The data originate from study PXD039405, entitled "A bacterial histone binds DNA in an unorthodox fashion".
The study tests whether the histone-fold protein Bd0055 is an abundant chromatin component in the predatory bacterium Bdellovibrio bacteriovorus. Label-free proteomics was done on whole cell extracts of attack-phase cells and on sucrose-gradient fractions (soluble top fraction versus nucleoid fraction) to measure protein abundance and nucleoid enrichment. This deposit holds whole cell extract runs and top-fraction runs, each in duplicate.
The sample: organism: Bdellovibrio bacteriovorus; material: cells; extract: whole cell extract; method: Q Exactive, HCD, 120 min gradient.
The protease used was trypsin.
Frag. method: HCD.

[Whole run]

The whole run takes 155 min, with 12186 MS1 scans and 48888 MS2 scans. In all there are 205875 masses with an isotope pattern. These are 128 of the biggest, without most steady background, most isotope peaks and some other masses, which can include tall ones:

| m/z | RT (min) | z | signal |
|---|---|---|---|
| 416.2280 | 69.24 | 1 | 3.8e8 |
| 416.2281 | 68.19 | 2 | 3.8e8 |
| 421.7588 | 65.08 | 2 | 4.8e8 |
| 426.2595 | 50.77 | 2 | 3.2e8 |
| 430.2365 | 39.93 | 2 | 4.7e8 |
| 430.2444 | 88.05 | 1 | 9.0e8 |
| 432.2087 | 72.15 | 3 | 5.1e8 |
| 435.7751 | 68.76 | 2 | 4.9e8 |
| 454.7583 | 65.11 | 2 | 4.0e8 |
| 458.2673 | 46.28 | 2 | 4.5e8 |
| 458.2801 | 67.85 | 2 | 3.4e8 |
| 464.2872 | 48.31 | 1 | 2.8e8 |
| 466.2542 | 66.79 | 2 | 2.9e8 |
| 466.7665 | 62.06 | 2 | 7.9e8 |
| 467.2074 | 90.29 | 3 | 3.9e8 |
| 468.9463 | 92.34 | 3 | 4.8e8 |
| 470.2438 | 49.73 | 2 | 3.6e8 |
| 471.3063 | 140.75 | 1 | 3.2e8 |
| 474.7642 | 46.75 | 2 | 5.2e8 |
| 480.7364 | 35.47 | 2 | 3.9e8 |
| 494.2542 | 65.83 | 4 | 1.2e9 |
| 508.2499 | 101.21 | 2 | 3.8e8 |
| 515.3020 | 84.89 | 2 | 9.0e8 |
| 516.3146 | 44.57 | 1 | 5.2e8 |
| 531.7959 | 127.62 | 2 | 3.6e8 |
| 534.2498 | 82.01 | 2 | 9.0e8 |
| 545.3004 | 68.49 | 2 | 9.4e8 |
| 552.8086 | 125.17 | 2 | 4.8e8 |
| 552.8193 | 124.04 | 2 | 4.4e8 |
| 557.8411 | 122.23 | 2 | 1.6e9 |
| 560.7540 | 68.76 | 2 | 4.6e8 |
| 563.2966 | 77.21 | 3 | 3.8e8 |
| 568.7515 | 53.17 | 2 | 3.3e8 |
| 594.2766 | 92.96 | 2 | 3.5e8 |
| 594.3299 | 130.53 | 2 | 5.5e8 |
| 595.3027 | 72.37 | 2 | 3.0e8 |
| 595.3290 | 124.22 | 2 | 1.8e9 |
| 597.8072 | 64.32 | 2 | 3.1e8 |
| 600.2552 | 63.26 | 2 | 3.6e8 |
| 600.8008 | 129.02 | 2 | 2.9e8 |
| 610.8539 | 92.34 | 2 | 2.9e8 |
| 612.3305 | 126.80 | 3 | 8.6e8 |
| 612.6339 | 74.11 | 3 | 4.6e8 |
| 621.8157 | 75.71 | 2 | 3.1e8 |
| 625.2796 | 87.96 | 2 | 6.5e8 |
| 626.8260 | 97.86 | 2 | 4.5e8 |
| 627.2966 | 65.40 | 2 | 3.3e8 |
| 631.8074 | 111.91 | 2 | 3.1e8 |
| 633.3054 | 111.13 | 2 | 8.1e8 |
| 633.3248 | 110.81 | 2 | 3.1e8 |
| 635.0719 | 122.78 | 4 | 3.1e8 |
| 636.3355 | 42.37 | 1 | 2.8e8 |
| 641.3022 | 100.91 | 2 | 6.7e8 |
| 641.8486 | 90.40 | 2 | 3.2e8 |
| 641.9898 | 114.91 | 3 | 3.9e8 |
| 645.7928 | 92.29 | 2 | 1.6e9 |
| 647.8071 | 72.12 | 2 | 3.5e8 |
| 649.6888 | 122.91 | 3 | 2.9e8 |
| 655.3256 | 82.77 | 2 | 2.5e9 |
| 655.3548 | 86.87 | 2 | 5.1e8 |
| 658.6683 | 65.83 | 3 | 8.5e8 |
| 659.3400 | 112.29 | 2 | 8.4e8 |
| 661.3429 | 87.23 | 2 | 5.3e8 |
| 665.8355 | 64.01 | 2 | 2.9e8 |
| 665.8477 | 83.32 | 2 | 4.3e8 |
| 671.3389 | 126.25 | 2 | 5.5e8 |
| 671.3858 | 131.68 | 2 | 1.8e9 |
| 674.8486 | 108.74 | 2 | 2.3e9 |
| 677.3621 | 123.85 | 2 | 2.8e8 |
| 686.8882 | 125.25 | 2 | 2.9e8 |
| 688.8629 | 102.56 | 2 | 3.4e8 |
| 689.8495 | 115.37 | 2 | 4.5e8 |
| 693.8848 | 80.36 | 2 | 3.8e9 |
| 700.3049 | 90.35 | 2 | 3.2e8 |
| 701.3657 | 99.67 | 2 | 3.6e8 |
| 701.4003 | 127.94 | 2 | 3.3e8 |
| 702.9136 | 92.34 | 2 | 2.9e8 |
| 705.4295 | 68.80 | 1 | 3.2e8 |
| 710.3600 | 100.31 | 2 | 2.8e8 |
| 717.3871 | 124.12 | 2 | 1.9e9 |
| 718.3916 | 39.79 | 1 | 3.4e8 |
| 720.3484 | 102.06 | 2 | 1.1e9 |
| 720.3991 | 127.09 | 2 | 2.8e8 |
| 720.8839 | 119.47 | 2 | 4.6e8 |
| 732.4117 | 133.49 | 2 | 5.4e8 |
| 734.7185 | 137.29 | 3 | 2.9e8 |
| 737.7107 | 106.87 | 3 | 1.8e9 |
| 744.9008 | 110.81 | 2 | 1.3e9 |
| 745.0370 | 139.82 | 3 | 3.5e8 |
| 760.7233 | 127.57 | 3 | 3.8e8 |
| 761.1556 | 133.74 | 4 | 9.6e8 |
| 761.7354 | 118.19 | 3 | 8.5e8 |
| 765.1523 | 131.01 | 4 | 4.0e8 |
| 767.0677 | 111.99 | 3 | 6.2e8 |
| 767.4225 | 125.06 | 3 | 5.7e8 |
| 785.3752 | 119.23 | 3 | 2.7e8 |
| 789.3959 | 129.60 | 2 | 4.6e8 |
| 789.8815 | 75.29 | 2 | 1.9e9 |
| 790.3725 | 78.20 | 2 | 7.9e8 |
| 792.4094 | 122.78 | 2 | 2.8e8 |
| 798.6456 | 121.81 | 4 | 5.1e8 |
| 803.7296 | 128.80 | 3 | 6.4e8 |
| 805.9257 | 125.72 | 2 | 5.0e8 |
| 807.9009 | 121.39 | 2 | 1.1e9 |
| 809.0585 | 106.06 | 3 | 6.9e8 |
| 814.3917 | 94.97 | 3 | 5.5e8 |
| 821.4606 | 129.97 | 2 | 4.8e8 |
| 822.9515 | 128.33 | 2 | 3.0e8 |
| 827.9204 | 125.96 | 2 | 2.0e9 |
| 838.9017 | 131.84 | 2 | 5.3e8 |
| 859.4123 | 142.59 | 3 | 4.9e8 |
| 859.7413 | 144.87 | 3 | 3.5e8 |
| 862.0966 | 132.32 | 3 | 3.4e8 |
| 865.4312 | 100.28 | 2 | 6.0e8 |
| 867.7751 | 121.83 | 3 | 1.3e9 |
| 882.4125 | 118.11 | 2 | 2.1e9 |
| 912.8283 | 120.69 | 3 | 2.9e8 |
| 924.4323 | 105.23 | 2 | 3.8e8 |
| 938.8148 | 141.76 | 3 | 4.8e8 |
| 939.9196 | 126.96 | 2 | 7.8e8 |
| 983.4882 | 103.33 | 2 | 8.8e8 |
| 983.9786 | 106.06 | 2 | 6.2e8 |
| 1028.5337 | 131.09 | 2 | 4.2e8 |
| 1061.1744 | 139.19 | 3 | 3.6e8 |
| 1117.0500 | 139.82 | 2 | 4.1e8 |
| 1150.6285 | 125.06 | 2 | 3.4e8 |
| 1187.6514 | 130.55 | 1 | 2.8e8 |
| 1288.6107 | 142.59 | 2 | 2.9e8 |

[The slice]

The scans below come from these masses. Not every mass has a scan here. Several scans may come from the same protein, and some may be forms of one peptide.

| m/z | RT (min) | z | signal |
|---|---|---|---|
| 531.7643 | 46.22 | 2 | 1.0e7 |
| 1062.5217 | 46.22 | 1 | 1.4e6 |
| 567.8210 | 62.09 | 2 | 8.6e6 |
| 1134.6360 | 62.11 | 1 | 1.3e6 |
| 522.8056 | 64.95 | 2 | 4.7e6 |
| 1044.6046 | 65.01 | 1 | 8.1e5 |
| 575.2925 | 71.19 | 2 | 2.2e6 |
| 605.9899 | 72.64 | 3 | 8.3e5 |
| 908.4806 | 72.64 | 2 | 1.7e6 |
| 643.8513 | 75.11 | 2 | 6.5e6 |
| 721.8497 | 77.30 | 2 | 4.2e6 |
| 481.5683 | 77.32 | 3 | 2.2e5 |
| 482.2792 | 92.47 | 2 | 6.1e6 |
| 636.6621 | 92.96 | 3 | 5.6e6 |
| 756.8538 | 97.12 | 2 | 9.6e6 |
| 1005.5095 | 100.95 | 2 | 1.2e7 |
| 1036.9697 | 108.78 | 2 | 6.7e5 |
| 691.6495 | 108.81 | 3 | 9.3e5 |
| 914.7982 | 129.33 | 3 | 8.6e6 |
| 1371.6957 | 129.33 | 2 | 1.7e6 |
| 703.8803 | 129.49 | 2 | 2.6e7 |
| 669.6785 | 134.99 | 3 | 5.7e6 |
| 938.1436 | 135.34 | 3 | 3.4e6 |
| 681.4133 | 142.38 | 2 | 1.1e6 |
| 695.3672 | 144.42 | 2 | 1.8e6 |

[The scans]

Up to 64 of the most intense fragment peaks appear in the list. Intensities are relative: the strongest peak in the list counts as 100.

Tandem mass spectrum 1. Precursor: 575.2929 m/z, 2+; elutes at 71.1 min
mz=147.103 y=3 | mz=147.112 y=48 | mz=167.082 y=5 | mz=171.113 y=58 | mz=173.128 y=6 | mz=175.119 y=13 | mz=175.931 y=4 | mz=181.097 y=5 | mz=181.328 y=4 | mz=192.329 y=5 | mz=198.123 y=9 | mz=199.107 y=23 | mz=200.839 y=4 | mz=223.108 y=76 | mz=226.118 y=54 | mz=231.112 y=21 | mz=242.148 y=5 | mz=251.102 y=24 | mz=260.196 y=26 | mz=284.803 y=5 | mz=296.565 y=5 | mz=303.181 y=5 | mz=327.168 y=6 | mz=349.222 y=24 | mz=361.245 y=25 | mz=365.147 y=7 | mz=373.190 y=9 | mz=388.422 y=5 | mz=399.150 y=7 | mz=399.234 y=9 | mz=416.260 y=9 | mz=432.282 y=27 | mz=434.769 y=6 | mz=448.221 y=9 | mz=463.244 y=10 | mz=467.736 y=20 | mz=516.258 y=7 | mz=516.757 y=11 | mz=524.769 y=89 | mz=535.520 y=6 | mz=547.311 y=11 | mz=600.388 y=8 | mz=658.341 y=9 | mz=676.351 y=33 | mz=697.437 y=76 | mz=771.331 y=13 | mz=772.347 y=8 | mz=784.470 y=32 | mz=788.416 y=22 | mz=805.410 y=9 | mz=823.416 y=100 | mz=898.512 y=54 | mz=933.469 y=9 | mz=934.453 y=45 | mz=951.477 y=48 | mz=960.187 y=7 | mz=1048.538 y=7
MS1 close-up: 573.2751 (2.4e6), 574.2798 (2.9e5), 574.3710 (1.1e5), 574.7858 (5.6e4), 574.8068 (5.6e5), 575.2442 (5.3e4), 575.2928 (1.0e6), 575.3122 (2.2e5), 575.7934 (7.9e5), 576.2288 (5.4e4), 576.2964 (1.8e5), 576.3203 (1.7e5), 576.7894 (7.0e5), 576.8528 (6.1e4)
ID: TPQFEDATIK
Estimated probability: 99%
Protein: General secretion pathway protein D (gspD, Q6MMM9)
Peak annotations: y(7) at 823.416; y(9) 2+ at 524.769; a(2) at 171.113; int(PQ) at 226.118; y(8) at 951.477; y(1) at 147.112; y(8)-NH3 at 934.453; y(6) at 676.351; y(4) at 432.282; y(2) at 260.196; y(3) at 361.245; b(2) at 199.107; b(7)-H2O at 771.331; y(5) at 547.311; int(PQF) at 373.190; int(PQ-CO) at 198.123; y(8)-H2O at 933.469; y(7)-H2O at 805.410; y(6)-H2O at 658.341; y(9) at 1048.538; y(9)-NH3 2+ at 516.258; b(3) at 327.168; b(2)-H2O at 181.097

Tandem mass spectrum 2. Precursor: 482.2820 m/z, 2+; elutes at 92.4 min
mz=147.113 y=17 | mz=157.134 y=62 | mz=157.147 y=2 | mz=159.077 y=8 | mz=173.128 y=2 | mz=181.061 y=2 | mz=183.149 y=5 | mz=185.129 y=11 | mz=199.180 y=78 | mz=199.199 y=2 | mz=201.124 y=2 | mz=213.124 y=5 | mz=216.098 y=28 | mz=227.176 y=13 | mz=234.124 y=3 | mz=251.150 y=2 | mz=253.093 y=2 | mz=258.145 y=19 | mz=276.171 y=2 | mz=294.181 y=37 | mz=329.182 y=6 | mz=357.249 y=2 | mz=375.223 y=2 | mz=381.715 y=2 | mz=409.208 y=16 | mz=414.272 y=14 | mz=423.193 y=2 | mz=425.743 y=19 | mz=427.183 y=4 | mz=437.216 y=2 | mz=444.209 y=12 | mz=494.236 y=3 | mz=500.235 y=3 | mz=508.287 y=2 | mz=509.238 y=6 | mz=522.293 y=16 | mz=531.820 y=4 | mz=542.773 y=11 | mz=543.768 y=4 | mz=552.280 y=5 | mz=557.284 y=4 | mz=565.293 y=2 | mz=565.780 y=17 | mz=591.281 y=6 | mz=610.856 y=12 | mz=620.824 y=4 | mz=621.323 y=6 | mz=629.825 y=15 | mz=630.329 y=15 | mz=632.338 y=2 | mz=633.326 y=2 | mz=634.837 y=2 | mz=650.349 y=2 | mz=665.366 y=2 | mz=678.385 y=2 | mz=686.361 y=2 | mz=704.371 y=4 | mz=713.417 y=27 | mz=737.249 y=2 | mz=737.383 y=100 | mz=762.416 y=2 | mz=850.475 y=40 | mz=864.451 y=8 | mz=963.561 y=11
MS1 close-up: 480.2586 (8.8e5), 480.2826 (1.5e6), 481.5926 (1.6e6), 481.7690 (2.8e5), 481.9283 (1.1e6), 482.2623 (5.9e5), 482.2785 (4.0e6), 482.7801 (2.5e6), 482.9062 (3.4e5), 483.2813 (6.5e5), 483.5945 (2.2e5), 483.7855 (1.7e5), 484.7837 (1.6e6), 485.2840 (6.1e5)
ID: LISQLDFK
Estimated probability: 90%
Protein: General secretion pathway protein D (gspD, Q6MMM9)
Peak annotations: y(6) at 737.383; a(2) at 199.180; y(7) at 850.475; y(2) at 294.181; int(SQ) at 216.098; y(7) 2+ at 425.743; y(1) at 147.113; y(3) at 409.208; y(4) at 522.293; b(2) at 227.176; int(SQLD) at 444.209; int(ISQ) at 329.182; y(5) at 650.349; int(IS-CO) at 173.128; y(5)-NH3 at 633.326; y(2)-H2O at 276.171; int(IS) at 201.124; y(5)-H2O at 632.338

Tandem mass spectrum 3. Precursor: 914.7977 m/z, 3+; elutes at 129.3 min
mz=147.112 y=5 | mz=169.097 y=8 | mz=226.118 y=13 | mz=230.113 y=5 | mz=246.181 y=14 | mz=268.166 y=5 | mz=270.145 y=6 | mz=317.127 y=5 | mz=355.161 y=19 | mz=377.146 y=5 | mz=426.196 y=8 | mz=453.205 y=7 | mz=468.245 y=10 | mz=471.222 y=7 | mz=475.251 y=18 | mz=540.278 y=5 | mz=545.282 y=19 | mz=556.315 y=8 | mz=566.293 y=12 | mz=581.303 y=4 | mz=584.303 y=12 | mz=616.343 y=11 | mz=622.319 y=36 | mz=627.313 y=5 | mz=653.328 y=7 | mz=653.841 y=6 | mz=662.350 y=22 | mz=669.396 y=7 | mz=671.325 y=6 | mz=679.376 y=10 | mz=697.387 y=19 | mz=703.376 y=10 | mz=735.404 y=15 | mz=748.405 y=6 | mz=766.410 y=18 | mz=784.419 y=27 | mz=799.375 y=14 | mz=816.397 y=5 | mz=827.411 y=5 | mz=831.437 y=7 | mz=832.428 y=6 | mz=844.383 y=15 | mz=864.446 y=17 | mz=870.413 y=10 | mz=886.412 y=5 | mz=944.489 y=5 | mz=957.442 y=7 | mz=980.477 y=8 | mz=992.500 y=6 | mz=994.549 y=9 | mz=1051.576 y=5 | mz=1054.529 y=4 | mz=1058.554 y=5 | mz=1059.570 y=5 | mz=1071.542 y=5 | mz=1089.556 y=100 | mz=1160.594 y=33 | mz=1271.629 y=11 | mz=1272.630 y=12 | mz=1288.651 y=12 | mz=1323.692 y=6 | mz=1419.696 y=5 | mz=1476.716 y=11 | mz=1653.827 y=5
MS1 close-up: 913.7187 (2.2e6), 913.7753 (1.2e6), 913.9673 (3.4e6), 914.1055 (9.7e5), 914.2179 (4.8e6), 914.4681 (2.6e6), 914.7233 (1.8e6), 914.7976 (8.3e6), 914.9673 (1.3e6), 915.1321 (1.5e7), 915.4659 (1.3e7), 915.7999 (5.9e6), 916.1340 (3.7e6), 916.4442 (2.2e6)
ID: PATGGSLLSPLGSQGMQAPQEIFGGDVK
Estimated probability: 99%
Protein: General secretion pathway protein D (gspD, Q6MMM9)
Peak annotations: y(10) at 1089.556; y(6) at 622.319; y(11) at 1160.594; b(9) at 784.419; y(10) 2+ at 545.282; b(8) at 697.387; int(PQE) at 355.161; y(5) at 475.251; b(9)-H2O at 766.410; y(8) at 864.446; y(7) at 735.404; y(2) at 246.181; int(PQ) at 226.118; b(7) at 584.303; y(12)-NH3 isotope at 1272.630; b(7)-H2O at 566.293; y(12) at 1288.651; y(12)-NH3 at 1271.629; y(14) at 1476.716; b(8)-H2O at 679.376; int(PQEI) at 468.245; b(11) at 994.549; int(APQE) at 426.196; b(2) at 169.097; a(8) at 669.396; b(6) at 471.222; b(6)-H2O at 453.205; b(15) at 1323.692; y(9) at 992.500; b(3) at 270.145; int(QGM) at 317.127; int(PLG) at 268.166; int(FGGD) at 377.146; y(13) at 1419.696; y(10)-H2O at 1071.542; int(ATG) at 230.113; int(PLGSQG) at 540.278; y(1) at 147.112; b(18) at 1653.827; b(12) at 1051.576

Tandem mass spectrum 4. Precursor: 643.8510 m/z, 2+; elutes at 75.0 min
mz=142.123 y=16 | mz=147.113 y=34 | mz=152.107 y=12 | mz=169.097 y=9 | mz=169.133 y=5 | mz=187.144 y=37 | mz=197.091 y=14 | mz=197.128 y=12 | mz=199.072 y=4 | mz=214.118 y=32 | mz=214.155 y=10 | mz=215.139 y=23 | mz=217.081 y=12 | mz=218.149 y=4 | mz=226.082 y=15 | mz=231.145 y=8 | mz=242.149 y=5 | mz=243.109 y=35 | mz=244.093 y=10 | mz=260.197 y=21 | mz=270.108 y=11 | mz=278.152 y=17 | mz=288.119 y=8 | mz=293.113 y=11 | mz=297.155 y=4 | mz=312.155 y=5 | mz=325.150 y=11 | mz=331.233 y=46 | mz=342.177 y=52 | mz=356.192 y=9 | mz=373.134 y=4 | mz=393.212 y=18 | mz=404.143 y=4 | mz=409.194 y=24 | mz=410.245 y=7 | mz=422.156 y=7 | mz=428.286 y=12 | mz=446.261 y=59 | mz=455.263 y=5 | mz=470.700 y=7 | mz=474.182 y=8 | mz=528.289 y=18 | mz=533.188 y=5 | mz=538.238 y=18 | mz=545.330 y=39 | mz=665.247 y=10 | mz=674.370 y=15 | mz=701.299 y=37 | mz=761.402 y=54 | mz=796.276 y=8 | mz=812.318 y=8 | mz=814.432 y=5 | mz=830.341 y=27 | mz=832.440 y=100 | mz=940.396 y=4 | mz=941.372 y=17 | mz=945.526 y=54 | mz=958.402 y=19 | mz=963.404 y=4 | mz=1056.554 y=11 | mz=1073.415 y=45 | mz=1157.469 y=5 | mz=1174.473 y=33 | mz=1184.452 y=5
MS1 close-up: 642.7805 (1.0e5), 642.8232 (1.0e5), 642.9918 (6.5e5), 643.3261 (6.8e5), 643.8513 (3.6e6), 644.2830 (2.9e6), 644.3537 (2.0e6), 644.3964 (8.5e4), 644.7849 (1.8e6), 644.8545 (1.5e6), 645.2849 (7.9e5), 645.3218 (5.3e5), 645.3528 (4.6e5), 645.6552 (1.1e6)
ID: unidentified
Part of the spectrum fits: LTDQEYEMMK, charge 2, m/z 644.28; its peaks: y(1) at 147.113; b(2) at 215.139; y(2) at 278.152; y(3) at 409.194; y(4) at 538.238; y(5) at 701.299; y(6) at 830.341; y(7) at 958.402; y(9) at 1174.473

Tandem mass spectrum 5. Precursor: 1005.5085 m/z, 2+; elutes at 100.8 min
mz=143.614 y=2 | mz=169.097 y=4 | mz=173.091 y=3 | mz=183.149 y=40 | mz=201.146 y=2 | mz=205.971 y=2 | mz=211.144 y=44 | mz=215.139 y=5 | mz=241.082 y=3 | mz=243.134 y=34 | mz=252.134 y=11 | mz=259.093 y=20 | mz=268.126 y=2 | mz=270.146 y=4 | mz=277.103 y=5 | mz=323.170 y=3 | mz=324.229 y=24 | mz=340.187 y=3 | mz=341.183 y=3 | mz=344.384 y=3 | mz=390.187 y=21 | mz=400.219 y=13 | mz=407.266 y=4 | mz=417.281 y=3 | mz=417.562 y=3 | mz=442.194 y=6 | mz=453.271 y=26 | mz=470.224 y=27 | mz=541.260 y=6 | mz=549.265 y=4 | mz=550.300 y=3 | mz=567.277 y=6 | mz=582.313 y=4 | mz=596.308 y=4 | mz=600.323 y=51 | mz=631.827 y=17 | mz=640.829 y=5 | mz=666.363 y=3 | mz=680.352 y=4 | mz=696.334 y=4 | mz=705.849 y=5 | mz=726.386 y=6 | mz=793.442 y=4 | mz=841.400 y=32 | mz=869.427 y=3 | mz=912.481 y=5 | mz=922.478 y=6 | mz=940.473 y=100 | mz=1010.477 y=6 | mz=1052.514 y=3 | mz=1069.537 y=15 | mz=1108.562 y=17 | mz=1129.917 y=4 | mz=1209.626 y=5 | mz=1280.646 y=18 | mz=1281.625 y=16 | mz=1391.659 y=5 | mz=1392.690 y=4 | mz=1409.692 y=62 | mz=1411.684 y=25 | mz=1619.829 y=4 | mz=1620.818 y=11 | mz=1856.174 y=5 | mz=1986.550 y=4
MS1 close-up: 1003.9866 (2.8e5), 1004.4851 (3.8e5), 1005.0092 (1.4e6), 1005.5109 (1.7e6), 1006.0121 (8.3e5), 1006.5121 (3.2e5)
ID: KAEAPSAADVPATAEPIIEE selected as M+1
Estimated probability: 99%
Protein: General secretion pathway protein D (gspD, Q6MMM9)
Peak annotations: b(10) at 940.473; b(15) at 1409.692; y(5) at 600.323; int(PI) at 211.144; int(PI-CO) at 183.149; int(IE) at 243.134; b(9) at 841.400; int(PATAE) at 470.224; int(EPII) at 453.271; int(PII) at 324.229; y(3) at 390.187; y(2)-H2O at 259.093; b(14) at 1280.646; b(14)-H2O 2+ at 631.827; b(12) at 1108.562; y(10) at 1069.537; b(4) at 400.219; int(PAT-H2O) at 252.134; b(6)-NH3 at 567.277; int(PSAADV) at 541.260; int(PSAAD) at 442.194; y(2) at 277.103; a(10) at 912.481; int(IE-CO) at 215.139; b(14) 2+ at 640.829; b(17) at 1619.829; int(PAT) at 270.146; b(13)-H2O 2+ at 596.308; y(5)-H2O at 582.313; int(AP) at 169.097; int(PATA) at 341.183; int(AT) at 173.091; int(EPI) at 340.187

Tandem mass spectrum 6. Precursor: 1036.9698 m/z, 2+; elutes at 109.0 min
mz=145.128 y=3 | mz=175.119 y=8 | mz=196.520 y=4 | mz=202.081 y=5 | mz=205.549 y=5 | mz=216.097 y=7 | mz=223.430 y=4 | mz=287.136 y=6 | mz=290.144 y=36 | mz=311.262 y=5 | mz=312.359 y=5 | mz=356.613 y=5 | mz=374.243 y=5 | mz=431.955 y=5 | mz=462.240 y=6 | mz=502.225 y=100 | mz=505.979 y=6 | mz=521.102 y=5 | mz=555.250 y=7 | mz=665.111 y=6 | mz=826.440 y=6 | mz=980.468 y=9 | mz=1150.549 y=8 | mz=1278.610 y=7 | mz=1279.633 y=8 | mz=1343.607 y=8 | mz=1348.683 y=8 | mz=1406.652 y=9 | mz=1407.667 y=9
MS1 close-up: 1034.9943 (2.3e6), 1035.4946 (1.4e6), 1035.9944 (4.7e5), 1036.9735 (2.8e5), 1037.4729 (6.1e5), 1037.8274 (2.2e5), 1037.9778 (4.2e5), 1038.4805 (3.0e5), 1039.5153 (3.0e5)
ID: SAGATSQQGASFFM(ox)AIPDDR
Estimated probability: 90%
Protein: General secretion pathway protein D (gspD, Q6MMM9)
Peak annotations: y(4) at 502.225; y(2) at 290.144; y(8) at 980.468; y(10)-CH4SO at 1150.549; y(1) at 175.119; b(3) at 216.097; y(12)-CH4SO at 1278.610; b(4) at 287.136

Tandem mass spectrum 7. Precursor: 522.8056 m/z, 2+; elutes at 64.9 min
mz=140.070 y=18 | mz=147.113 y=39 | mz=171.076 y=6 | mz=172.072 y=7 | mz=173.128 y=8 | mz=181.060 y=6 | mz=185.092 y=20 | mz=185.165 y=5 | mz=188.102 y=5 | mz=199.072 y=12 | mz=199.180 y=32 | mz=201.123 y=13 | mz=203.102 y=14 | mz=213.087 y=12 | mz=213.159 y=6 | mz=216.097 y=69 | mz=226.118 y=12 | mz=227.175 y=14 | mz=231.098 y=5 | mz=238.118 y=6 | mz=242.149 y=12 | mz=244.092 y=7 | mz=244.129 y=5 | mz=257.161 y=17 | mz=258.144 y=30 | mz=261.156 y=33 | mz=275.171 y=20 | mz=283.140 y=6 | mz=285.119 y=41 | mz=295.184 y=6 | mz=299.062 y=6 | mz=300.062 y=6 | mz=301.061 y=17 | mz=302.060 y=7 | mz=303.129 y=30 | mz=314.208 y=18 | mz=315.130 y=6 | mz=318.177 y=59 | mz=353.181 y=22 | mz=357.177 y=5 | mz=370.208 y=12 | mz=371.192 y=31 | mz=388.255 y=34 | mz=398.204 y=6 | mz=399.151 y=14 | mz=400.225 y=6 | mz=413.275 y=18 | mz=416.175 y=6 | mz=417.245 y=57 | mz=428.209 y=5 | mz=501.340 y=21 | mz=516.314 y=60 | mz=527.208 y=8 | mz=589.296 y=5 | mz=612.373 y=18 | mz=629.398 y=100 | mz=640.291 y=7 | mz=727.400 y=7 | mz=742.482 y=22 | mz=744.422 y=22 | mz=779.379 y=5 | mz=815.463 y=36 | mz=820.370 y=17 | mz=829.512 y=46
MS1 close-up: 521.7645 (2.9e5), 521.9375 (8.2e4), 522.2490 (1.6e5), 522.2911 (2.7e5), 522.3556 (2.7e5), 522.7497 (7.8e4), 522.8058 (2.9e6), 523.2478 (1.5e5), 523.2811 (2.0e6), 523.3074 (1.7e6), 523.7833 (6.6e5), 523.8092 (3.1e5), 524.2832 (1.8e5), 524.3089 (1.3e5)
ID: TNSIIVVGNK
Estimated probability: 99%
Protein: General secretion pathway protein D (gspD, Q6MMM9)
Peak annotations: y(6) at 629.398; b(2) at 216.097; y(5) at 516.314; y(3) at 318.177; y(4) at 417.245; y(8) at 829.512; b(3)-H2O at 285.119; y(1) at 147.113; y(2) at 261.156; int(II-CO) at 199.180; b(3) at 303.129; y(7) at 742.482; y(6)-NH3 at 612.373; int(SIIV) at 413.275; int(SII) at 314.208; int(II) at 227.175; int(SI) at 201.123; b(2)-NH3 at 199.072; int(VVGN) at 370.208; int(SI-CO) at 173.128; int(GN) at 172.072; int(IV) at 213.159; b(4)-H2O at 398.204; a(2) at 188.102; y(2)-NH3 at 244.129; int(IV-CO) at 185.165

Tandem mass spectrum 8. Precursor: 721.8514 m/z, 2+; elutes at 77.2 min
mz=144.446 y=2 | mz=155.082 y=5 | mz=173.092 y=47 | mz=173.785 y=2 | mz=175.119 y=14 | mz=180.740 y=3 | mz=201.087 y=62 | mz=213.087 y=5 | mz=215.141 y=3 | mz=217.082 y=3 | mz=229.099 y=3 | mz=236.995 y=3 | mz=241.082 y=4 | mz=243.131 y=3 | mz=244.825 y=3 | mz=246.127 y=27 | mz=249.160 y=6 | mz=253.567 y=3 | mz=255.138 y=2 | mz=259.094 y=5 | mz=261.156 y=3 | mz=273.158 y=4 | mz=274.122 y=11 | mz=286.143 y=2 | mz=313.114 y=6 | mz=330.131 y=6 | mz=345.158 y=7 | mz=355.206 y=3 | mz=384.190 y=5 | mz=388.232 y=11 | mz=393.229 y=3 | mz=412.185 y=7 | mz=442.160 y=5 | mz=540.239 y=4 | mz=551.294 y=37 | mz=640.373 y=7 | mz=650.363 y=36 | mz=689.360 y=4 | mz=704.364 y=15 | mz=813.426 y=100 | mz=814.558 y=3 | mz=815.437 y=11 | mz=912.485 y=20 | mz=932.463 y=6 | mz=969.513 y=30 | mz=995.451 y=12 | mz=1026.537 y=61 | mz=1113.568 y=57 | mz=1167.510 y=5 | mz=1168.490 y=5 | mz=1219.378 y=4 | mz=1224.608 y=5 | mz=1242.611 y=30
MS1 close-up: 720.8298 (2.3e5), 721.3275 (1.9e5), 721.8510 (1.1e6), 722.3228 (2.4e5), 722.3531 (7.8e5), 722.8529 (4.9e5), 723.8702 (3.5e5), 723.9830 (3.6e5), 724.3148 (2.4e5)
ID: AEESGGVYVYNVR
Estimated probability: 99%
Protein: General secretion pathway protein D (gspD, Q6MMM9)
Peak annotations: y(6) at 813.426; b(2) at 201.087; y(9) at 1026.537; y(10) at 1113.568; a(2) at 173.092; y(4) at 551.294; y(5) at 650.363; y(11) at 1242.611; y(8) at 969.513; y(7) at 912.485; y(1) at 175.119; y(3) at 388.232; b(3) at 330.131; y(11)-H2O at 1224.608; int(EE) at 259.094; int(EE-H2O) at 241.082; int(ES) at 217.082

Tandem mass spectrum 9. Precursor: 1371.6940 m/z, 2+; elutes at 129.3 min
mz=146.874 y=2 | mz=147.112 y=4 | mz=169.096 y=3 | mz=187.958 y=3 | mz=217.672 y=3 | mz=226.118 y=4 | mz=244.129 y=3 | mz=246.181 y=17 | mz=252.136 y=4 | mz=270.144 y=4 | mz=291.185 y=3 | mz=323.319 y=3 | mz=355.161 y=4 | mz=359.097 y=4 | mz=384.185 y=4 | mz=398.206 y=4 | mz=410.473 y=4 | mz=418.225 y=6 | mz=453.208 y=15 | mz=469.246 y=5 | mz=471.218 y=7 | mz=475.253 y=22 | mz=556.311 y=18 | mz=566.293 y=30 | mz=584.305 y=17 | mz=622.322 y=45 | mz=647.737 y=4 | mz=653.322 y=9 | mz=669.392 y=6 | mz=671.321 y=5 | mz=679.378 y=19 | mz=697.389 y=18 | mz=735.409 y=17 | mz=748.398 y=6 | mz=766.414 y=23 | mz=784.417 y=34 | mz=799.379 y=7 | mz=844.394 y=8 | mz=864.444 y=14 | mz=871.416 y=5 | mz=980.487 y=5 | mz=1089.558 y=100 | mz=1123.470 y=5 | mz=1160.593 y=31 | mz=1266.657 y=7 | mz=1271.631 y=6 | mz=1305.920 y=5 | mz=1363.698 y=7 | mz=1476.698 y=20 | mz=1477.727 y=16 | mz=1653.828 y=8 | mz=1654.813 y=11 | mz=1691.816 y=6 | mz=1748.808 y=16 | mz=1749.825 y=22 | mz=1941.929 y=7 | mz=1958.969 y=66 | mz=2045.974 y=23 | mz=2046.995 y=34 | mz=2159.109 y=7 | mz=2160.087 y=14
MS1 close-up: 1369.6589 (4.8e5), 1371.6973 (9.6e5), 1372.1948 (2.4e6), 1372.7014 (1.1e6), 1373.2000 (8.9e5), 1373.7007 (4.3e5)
Same neutral mass as scan 3, in a different charge state and at about the same time. Shared peaks include scan 3's y(2), y(5), y(6), y(7), y(8), y(10), y(11) and y(14).
ID: PATGGSLLSPLGSQGMQAPQEIFGGDVK
Estimated probability: 99%
Protein: General secretion pathway protein D (gspD, Q6MMM9)
Peak annotations: y(10) at 1089.558; y(19) at 1958.969; y(6) at 622.322; b(9) at 784.417; y(20) isotope at 2046.995; y(11) at 1160.593; b(7)-H2O at 566.293; y(20) at 2045.974; b(9)-H2O at 766.414; y(17) isotope at 1749.825; y(5) at 475.253; y(14) at 1476.698; b(8)-H2O at 679.378; b(8) at 697.389; a(7) at 556.311; y(7) at 735.409; y(2) at 246.181; b(7) at 584.305; y(17) at 1748.808; b(6)-H2O at 453.208; y(8) at 864.444; b(18) at 1653.828; y(19)-NH3 at 1941.929; y(21) at 2159.109; b(14) at 1266.657; b(6) at 471.218; a(8) at 669.392; y(12)-NH3 at 1271.631; y(4) at 418.225; y(16) at 1691.816; b(3)-H2O at 252.136; int(PQE) at 355.161; y(1) at 147.112; int(PQ) at 226.118; b(5) at 384.185; b(3) at 270.144; b(2) at 169.096

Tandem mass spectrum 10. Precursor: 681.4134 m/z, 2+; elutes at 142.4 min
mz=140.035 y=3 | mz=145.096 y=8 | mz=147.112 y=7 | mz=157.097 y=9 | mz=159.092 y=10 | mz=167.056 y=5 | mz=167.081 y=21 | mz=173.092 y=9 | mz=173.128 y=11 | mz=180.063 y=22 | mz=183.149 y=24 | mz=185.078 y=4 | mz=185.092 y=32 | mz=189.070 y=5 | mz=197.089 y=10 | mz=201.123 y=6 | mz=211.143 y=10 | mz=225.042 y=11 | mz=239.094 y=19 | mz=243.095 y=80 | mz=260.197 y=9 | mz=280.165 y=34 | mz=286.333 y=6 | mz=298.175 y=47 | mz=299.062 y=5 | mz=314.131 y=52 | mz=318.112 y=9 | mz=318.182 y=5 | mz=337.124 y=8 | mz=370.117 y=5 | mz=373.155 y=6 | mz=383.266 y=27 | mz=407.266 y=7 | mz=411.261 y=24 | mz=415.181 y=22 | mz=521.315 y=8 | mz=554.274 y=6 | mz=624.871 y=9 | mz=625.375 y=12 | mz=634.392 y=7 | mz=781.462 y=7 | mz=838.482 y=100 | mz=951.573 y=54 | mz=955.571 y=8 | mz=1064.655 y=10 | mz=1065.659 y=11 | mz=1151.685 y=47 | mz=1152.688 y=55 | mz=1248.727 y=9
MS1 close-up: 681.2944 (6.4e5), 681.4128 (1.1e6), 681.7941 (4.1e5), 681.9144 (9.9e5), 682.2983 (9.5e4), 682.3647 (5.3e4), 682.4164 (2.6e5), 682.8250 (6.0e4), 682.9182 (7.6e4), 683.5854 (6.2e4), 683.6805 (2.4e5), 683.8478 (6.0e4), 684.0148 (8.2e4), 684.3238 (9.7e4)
ID: IPSLLGFINFLK
Estimated probability: 99%
Protein: General secretion pathway protein D (gspD, Q6MMM9)
Peak annotations: y(7) at 838.482; y(10) isotope at 1152.688; y(8) at 951.573; b(3) at 298.175; y(10) at 1151.685; b(3)-H2O at 280.165; int(PS) at 185.092; a(4) at 383.266; b(4) at 411.261; a(2) at 183.149; int(PS-H2O) at 167.081; y(11) 2+ isotope at 625.375; int(SL-CO) at 173.128; y(9) isotope at 1065.659; y(9) at 1064.655; b(2) at 211.143; int(PS-CO) at 157.097; y(11) 2+ at 624.871; y(2) at 260.197; y(11) at 1248.727; y(4) at 521.315; b(9) at 955.571; y(6) at 781.462; y(1) at 147.112; y(5) at 634.392; y(3) at 407.266; int(SL) at 201.123; int(LGF) at 318.182

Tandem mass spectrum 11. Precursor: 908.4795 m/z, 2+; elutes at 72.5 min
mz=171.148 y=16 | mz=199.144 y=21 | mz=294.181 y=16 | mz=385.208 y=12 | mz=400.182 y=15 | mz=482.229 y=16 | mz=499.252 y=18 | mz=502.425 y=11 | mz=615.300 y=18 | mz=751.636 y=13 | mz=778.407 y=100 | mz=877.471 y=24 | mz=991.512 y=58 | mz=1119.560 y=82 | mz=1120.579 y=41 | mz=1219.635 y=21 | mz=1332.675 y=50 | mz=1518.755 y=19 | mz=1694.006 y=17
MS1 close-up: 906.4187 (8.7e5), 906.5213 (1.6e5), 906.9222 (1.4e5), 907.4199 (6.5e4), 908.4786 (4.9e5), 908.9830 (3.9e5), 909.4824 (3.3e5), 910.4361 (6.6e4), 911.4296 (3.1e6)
ID: VVVGENVQNVGTSGTTVR
Estimated probability: 90%
Protein: General secretion pathway protein D (gspD, Q6MMM9)
Peak annotations: y(8) at 778.407; y(11) at 1119.560; y(10) at 991.512; y(13) at 1332.675; y(9) at 877.471; b(2) at 199.144; y(15) at 1518.755; a(2) at 171.148; int(VGEN) at 400.182; int(VVGE) at 385.208

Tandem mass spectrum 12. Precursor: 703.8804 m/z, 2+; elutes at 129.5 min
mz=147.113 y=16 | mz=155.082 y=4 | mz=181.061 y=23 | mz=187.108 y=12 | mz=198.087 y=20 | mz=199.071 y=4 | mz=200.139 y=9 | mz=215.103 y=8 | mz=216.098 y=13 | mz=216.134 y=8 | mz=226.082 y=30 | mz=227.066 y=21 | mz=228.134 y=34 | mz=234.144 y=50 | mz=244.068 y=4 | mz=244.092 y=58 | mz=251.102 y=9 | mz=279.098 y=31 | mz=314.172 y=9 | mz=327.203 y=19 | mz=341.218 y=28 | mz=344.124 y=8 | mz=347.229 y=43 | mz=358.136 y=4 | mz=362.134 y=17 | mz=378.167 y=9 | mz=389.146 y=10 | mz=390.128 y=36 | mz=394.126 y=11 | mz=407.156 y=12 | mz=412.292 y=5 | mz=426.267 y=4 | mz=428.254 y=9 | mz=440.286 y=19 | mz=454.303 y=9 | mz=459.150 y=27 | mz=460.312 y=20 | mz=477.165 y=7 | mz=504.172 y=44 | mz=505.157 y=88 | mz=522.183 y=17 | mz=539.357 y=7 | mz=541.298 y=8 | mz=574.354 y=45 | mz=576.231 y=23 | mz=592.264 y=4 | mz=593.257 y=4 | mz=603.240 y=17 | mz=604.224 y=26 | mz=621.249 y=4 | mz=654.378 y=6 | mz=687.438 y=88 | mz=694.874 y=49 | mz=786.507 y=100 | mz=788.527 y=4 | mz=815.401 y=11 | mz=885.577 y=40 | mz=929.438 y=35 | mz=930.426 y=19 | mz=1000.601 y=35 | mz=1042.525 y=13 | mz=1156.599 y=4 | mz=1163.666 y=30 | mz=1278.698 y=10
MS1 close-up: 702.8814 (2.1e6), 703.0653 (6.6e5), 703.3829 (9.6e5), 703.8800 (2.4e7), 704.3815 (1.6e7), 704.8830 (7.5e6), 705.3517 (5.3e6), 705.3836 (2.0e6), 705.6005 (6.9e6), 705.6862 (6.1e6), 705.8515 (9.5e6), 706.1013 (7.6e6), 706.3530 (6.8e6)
ID: QDYDVVLNILSK
Estimated probability: 99%
Protein: General secretion pathway protein D (gspD, Q6MMM9)
Peak annotations: y(7) at 786.507; y(6) at 687.438; b(4)-NH3 at 505.157; b(2) at 244.092; y(2) at 234.144; p-H2O 2+ at 694.874; y(5) at 574.354; b(4)-H2O at 504.172; y(3) at 347.229; y(8) at 885.577; b(3)-NH3 at 390.128; b(8)-H2O at 929.438; y(9) at 1000.601; int(LN) at 228.134; int(DY) at 279.098; y(10) at 1163.666; b(2)-H2O at 226.082; int(LNI) at 341.218; b(5)-NH3 at 604.224; b(2)-NH3 at 227.066; y(4) at 460.312; int(VLN) at 327.203; b(8)-NH3 at 930.426; int(VLNI) at 440.286; b(5)-H2O at 603.240; b(4) at 522.183; y(1) at 147.113; b(9)-H2O at 1042.525; a(2) at 216.098; b(3) at 407.156; int(DV-CO) at 187.108; int(DYD) at 394.126; y(11) at 1278.698; b(3)-H2O at 389.146; int(LN-CO) at 200.139; int(DY-CO) at 251.102; int(DVV) at 314.172; int(YDV) at 378.167; int(LNIL) at 454.303; y(2)-H2O at 216.134; int(DV) at 215.103; b(5) at 621.249; a(5) at 593.257; int(VVLN) at 426.267

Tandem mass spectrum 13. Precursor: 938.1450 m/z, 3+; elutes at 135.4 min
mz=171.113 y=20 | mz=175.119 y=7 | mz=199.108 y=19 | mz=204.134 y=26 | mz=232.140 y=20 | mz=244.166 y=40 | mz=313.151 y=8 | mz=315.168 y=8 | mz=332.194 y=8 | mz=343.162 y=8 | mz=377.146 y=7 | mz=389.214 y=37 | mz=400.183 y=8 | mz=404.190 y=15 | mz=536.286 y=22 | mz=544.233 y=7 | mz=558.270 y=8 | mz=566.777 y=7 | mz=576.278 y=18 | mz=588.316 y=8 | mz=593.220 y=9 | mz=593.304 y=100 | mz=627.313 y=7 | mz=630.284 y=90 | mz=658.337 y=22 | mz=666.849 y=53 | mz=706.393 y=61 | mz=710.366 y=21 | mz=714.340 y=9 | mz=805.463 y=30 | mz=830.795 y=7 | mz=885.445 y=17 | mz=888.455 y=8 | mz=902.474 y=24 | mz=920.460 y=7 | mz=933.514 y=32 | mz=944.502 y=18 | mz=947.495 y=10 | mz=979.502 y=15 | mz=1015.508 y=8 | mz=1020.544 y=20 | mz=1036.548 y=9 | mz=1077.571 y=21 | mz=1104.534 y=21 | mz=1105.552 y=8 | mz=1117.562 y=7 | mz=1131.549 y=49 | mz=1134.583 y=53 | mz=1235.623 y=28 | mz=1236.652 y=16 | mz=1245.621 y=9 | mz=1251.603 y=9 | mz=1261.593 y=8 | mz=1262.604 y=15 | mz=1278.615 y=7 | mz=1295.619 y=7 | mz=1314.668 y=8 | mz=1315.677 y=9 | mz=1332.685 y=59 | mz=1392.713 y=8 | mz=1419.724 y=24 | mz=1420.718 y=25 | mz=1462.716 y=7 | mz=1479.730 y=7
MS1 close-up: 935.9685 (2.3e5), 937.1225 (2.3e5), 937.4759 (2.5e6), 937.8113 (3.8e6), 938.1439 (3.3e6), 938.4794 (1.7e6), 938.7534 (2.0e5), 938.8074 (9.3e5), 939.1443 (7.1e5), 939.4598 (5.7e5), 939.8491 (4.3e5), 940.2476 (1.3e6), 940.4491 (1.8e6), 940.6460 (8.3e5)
ID: VGFNGLSNINDFLSPTGGSGAVIGFGQGK selected as M+2
Estimated probability: 99%
Protein: General secretion pathway protein D (gspD, Q6MMM9)
Peak annotations: y(6) at 593.304; y(7) at 706.393; y(15) at 1332.685; y(13) at 1134.583; y(15) 2+ at 666.849; b(11) at 1131.549; y(4) at 389.214; y(10) at 933.514; y(8) at 805.463; y(14) at 1235.623; y(2) at 204.134; y(16) isotope at 1420.718; b(9) at 902.474; y(16) at 1419.724; y(15)-NH3 2+ at 658.337; y(5) at 536.286; y(12) at 1077.571; y(16) 2+ at 710.366; int(GL) at 171.113; y(11) at 1020.544; int(PT) at 199.108; y(6)-NH3 at 576.278; b(9)-NH3 at 885.445; b(12)-NH3 isotope at 1262.604; y(15)-NH3 at 1315.677; y(26)-NH3 2+ at 1245.621; y(3)-NH3 at 315.168; int(IND) at 343.162; y(15)-H2O at 1314.668; y(3) at 332.194; b(6) at 588.316; int(PTGG) at 313.151; int(PTGGS) at 400.183; b(12)-NH3 at 1261.593; y(13)-NH3 at 1117.562; int(NDF) at 377.146; b(12) at 1278.615

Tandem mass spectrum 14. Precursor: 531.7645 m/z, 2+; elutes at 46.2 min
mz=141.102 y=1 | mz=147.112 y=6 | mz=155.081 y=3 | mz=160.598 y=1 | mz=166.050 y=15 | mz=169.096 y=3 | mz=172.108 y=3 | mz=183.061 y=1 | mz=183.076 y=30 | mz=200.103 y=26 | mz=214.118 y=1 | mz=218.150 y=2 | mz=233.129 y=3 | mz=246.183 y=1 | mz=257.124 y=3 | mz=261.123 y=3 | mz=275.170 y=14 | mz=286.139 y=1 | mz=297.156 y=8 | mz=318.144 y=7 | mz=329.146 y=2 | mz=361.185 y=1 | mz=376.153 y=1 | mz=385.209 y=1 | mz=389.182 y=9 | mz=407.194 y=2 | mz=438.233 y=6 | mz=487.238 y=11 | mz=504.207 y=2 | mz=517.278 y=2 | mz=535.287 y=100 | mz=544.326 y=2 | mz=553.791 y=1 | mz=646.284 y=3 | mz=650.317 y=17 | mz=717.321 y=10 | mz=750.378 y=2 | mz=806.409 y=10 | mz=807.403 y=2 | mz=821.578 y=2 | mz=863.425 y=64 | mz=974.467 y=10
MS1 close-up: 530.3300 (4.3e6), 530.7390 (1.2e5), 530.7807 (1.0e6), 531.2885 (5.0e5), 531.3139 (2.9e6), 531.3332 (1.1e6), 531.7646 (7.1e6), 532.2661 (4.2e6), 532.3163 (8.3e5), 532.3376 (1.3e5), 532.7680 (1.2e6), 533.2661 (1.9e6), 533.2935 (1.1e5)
ID: AQGGVDPYGAK
Estimated probability: 99%
Protein: General secretion pathway protein D (gspD, Q6MMM9)
Peak annotations: y(5) at 535.287; y(9) at 863.425; b(2)-NH3 at 183.076; b(2) at 200.103; y(6) at 650.317; y(3) at 275.170; y(10)-H2O 2+ at 487.238; y(10)-NH3 at 974.467; y(8) at 806.409; int(PYGA) at 389.182; int(PYG) at 318.144; y(1) at 147.112; y(4) at 438.233; b(3) at 257.124; int(PY) at 261.123; a(2) at 172.108; int(PY-CO) at 233.129; y(2) at 218.150; int(GGVD) at 329.146; int(GGV) at 214.118

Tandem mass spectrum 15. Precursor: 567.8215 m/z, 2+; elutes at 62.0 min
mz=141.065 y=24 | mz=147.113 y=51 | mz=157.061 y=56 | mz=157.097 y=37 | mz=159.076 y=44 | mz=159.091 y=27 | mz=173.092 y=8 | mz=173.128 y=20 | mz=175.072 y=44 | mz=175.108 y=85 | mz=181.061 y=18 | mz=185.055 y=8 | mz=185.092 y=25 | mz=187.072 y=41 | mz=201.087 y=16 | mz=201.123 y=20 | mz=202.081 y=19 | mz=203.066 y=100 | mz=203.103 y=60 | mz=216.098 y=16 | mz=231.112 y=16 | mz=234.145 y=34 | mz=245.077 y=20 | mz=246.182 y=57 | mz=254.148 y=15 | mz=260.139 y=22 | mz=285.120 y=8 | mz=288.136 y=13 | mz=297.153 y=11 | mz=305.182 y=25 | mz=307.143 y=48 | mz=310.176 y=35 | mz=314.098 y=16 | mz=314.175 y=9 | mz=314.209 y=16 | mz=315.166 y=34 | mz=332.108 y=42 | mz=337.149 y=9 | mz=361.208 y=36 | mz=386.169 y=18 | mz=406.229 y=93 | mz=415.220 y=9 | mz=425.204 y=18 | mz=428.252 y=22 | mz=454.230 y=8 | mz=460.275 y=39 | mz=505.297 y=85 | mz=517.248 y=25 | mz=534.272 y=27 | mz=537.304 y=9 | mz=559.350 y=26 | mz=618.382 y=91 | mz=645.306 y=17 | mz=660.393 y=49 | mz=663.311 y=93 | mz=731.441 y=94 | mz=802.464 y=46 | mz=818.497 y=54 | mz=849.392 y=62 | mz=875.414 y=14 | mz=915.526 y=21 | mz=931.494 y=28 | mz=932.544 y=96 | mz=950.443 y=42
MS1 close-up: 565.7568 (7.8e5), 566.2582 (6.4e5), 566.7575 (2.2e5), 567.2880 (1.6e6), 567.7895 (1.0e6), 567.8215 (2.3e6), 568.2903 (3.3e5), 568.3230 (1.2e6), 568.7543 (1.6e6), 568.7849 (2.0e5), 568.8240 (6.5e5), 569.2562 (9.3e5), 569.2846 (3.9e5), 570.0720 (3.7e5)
ID: TTNSLIVTASK
Estimated probability: 99%
Protein: General secretion pathway protein D (gspD, Q6MMM9)
Peak annotations: y(9) at 932.544; y(4) at 406.229; y(6) at 618.382; y(5) at 505.297; a(2) at 175.108; b(2) at 203.103; y(8) at 818.497; y(1) at 147.113; int(NSL) at 315.166; y(2) at 234.145; y(3) at 305.182; b(2)-H2O at 185.092; int(NSLI) at 428.252; b(4)-H2O at 386.169; int(SLI) at 314.209; int(NSL-H2O) at 297.153
Apparently also in the isolation window: SDEAATVVDVK, charge 2, m/z 567.29; its peaks: b(2) at 203.066; y(2) at 246.182; b(3) at 332.108; y(3) at 361.208; y(4) at 460.275; y(6) at 660.393; y(8) at 802.464

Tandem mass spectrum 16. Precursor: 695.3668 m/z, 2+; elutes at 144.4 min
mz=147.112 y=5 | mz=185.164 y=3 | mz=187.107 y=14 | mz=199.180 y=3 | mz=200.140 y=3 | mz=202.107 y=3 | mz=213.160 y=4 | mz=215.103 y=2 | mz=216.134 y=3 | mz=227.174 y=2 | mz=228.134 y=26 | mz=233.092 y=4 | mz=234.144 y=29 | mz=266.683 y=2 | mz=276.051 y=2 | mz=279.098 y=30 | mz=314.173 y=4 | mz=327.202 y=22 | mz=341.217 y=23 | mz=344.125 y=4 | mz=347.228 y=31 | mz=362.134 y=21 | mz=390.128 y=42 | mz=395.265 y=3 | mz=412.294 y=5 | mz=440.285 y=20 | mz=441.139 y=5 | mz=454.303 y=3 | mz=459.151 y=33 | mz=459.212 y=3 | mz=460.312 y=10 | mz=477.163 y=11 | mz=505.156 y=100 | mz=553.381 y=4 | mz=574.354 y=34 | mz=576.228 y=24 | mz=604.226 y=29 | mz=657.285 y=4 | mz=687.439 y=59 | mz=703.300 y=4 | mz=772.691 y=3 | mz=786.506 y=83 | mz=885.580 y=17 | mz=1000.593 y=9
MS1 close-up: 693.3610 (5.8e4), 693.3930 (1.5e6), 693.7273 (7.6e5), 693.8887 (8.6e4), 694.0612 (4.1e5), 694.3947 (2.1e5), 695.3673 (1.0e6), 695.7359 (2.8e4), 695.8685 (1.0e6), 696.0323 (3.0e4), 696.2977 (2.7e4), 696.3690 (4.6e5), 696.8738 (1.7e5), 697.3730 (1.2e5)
Compared with scan 12, the neutral mass is about 17.03 Da lighter. Recurring here: scan 12's y(2), y(3), y(4), y(5), y(6), y(7), y(8) and y(9). Shifted by that mass: that scan's b(3) to 390.128, b(4) to 505.156, b(5) to 604.226.
ID: (pyro)-QDYDVVLNILSK
Estimated probability: 99%
Protein: General secretion pathway protein D (gspD, Q6MMM9)
Peak annotations: b(4) at 505.156; y(7) at 786.506; y(6) at 687.439; b(3) at 390.128; y(5) at 574.354; y(3) at 347.228; int(DY) at 279.098; y(2) at 234.144; b(5) at 604.226; int(LN) at 228.134; a(5) at 576.228; int(LNI) at 341.217; int(VLN) at 327.202; a(3) at 362.134; int(VLNI) at 440.285; y(8) at 885.580; int(DV-CO) at 187.107; a(4) at 477.163; y(4) at 460.312; y(9) at 1000.593; y(1) at 147.112; int(DVV) at 314.173; int(VL) at 213.160; int(LN-CO) at 200.140; y(2)-H2O at 216.134; int(LNIL) at 454.303; int(VL-CO) at 185.164; int(IL-CO) at 199.180; int(IL) at 227.174; int(DV) at 215.103

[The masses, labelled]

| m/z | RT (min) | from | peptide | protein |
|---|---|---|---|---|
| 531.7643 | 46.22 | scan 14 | AQGGVDPYGAK | gspD |
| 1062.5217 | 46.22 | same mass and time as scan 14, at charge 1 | AQGGVDPYGAK | gspD |
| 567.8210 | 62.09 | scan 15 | TTNSLIVTASK | gspD |
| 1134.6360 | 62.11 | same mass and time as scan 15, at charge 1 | TTNSLIVTASK | gspD |
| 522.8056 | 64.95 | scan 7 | TNSIIVVGNK | gspD |
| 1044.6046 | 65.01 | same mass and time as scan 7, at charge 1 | TNSIIVVGNK | gspD |
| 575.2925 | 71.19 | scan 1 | TPQFEDATIK | gspD |
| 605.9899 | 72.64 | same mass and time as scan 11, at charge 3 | VVVGENVQNVGTSGTTVR | gspD |
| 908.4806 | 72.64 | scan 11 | VVVGENVQNVGTSGTTVR | gspD |
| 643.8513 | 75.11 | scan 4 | unlabelled | - |
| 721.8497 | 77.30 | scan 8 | AEESGGVYVYNVR | gspD |
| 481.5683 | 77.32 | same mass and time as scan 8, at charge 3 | AEESGGVYVYNVR | gspD |
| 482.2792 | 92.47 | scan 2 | LISQLDFK | gspD |
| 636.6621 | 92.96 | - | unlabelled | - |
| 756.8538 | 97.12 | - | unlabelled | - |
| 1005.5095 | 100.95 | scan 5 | KAEAPSAADVPATAEPIIEE selected as M+1 | gspD |
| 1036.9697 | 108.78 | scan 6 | SAGATSQQGASFFM(ox)AIPDDR | gspD |
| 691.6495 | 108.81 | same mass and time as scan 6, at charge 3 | SAGATSQQGASFFM(ox)AIPDDR | gspD |
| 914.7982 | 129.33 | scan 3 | PATGGSLLSPLGSQGMQAPQEIFGGDVK | gspD |
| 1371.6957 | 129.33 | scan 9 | PATGGSLLSPLGSQGMQAPQEIFGGDVK | gspD |
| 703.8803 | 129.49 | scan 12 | QDYDVVLNILSK | gspD |
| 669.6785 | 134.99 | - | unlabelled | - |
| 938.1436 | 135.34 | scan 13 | VGFNGLSNINDFLSPTGGSGAVIGFGQGK selected as M+2 | gspD |
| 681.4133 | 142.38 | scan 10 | IPSLLGFINFLK | gspD |
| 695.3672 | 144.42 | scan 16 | (pyro)-QDYDVVLNILSK | gspD |

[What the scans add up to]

- Scans 1, 2, 3, 5, 6, 7, 8, 9, 10, 11, 12, 13, 14, 15 and 16: 13 peptides of General secretion pathway protein D (gspD, Q6MMM9). These scans cover residues 310-339, 348-355, 358-370, 392-419, 425-447, 487-515, 530-541, 570-597, 729-739 and 746-765 of its 765 residues.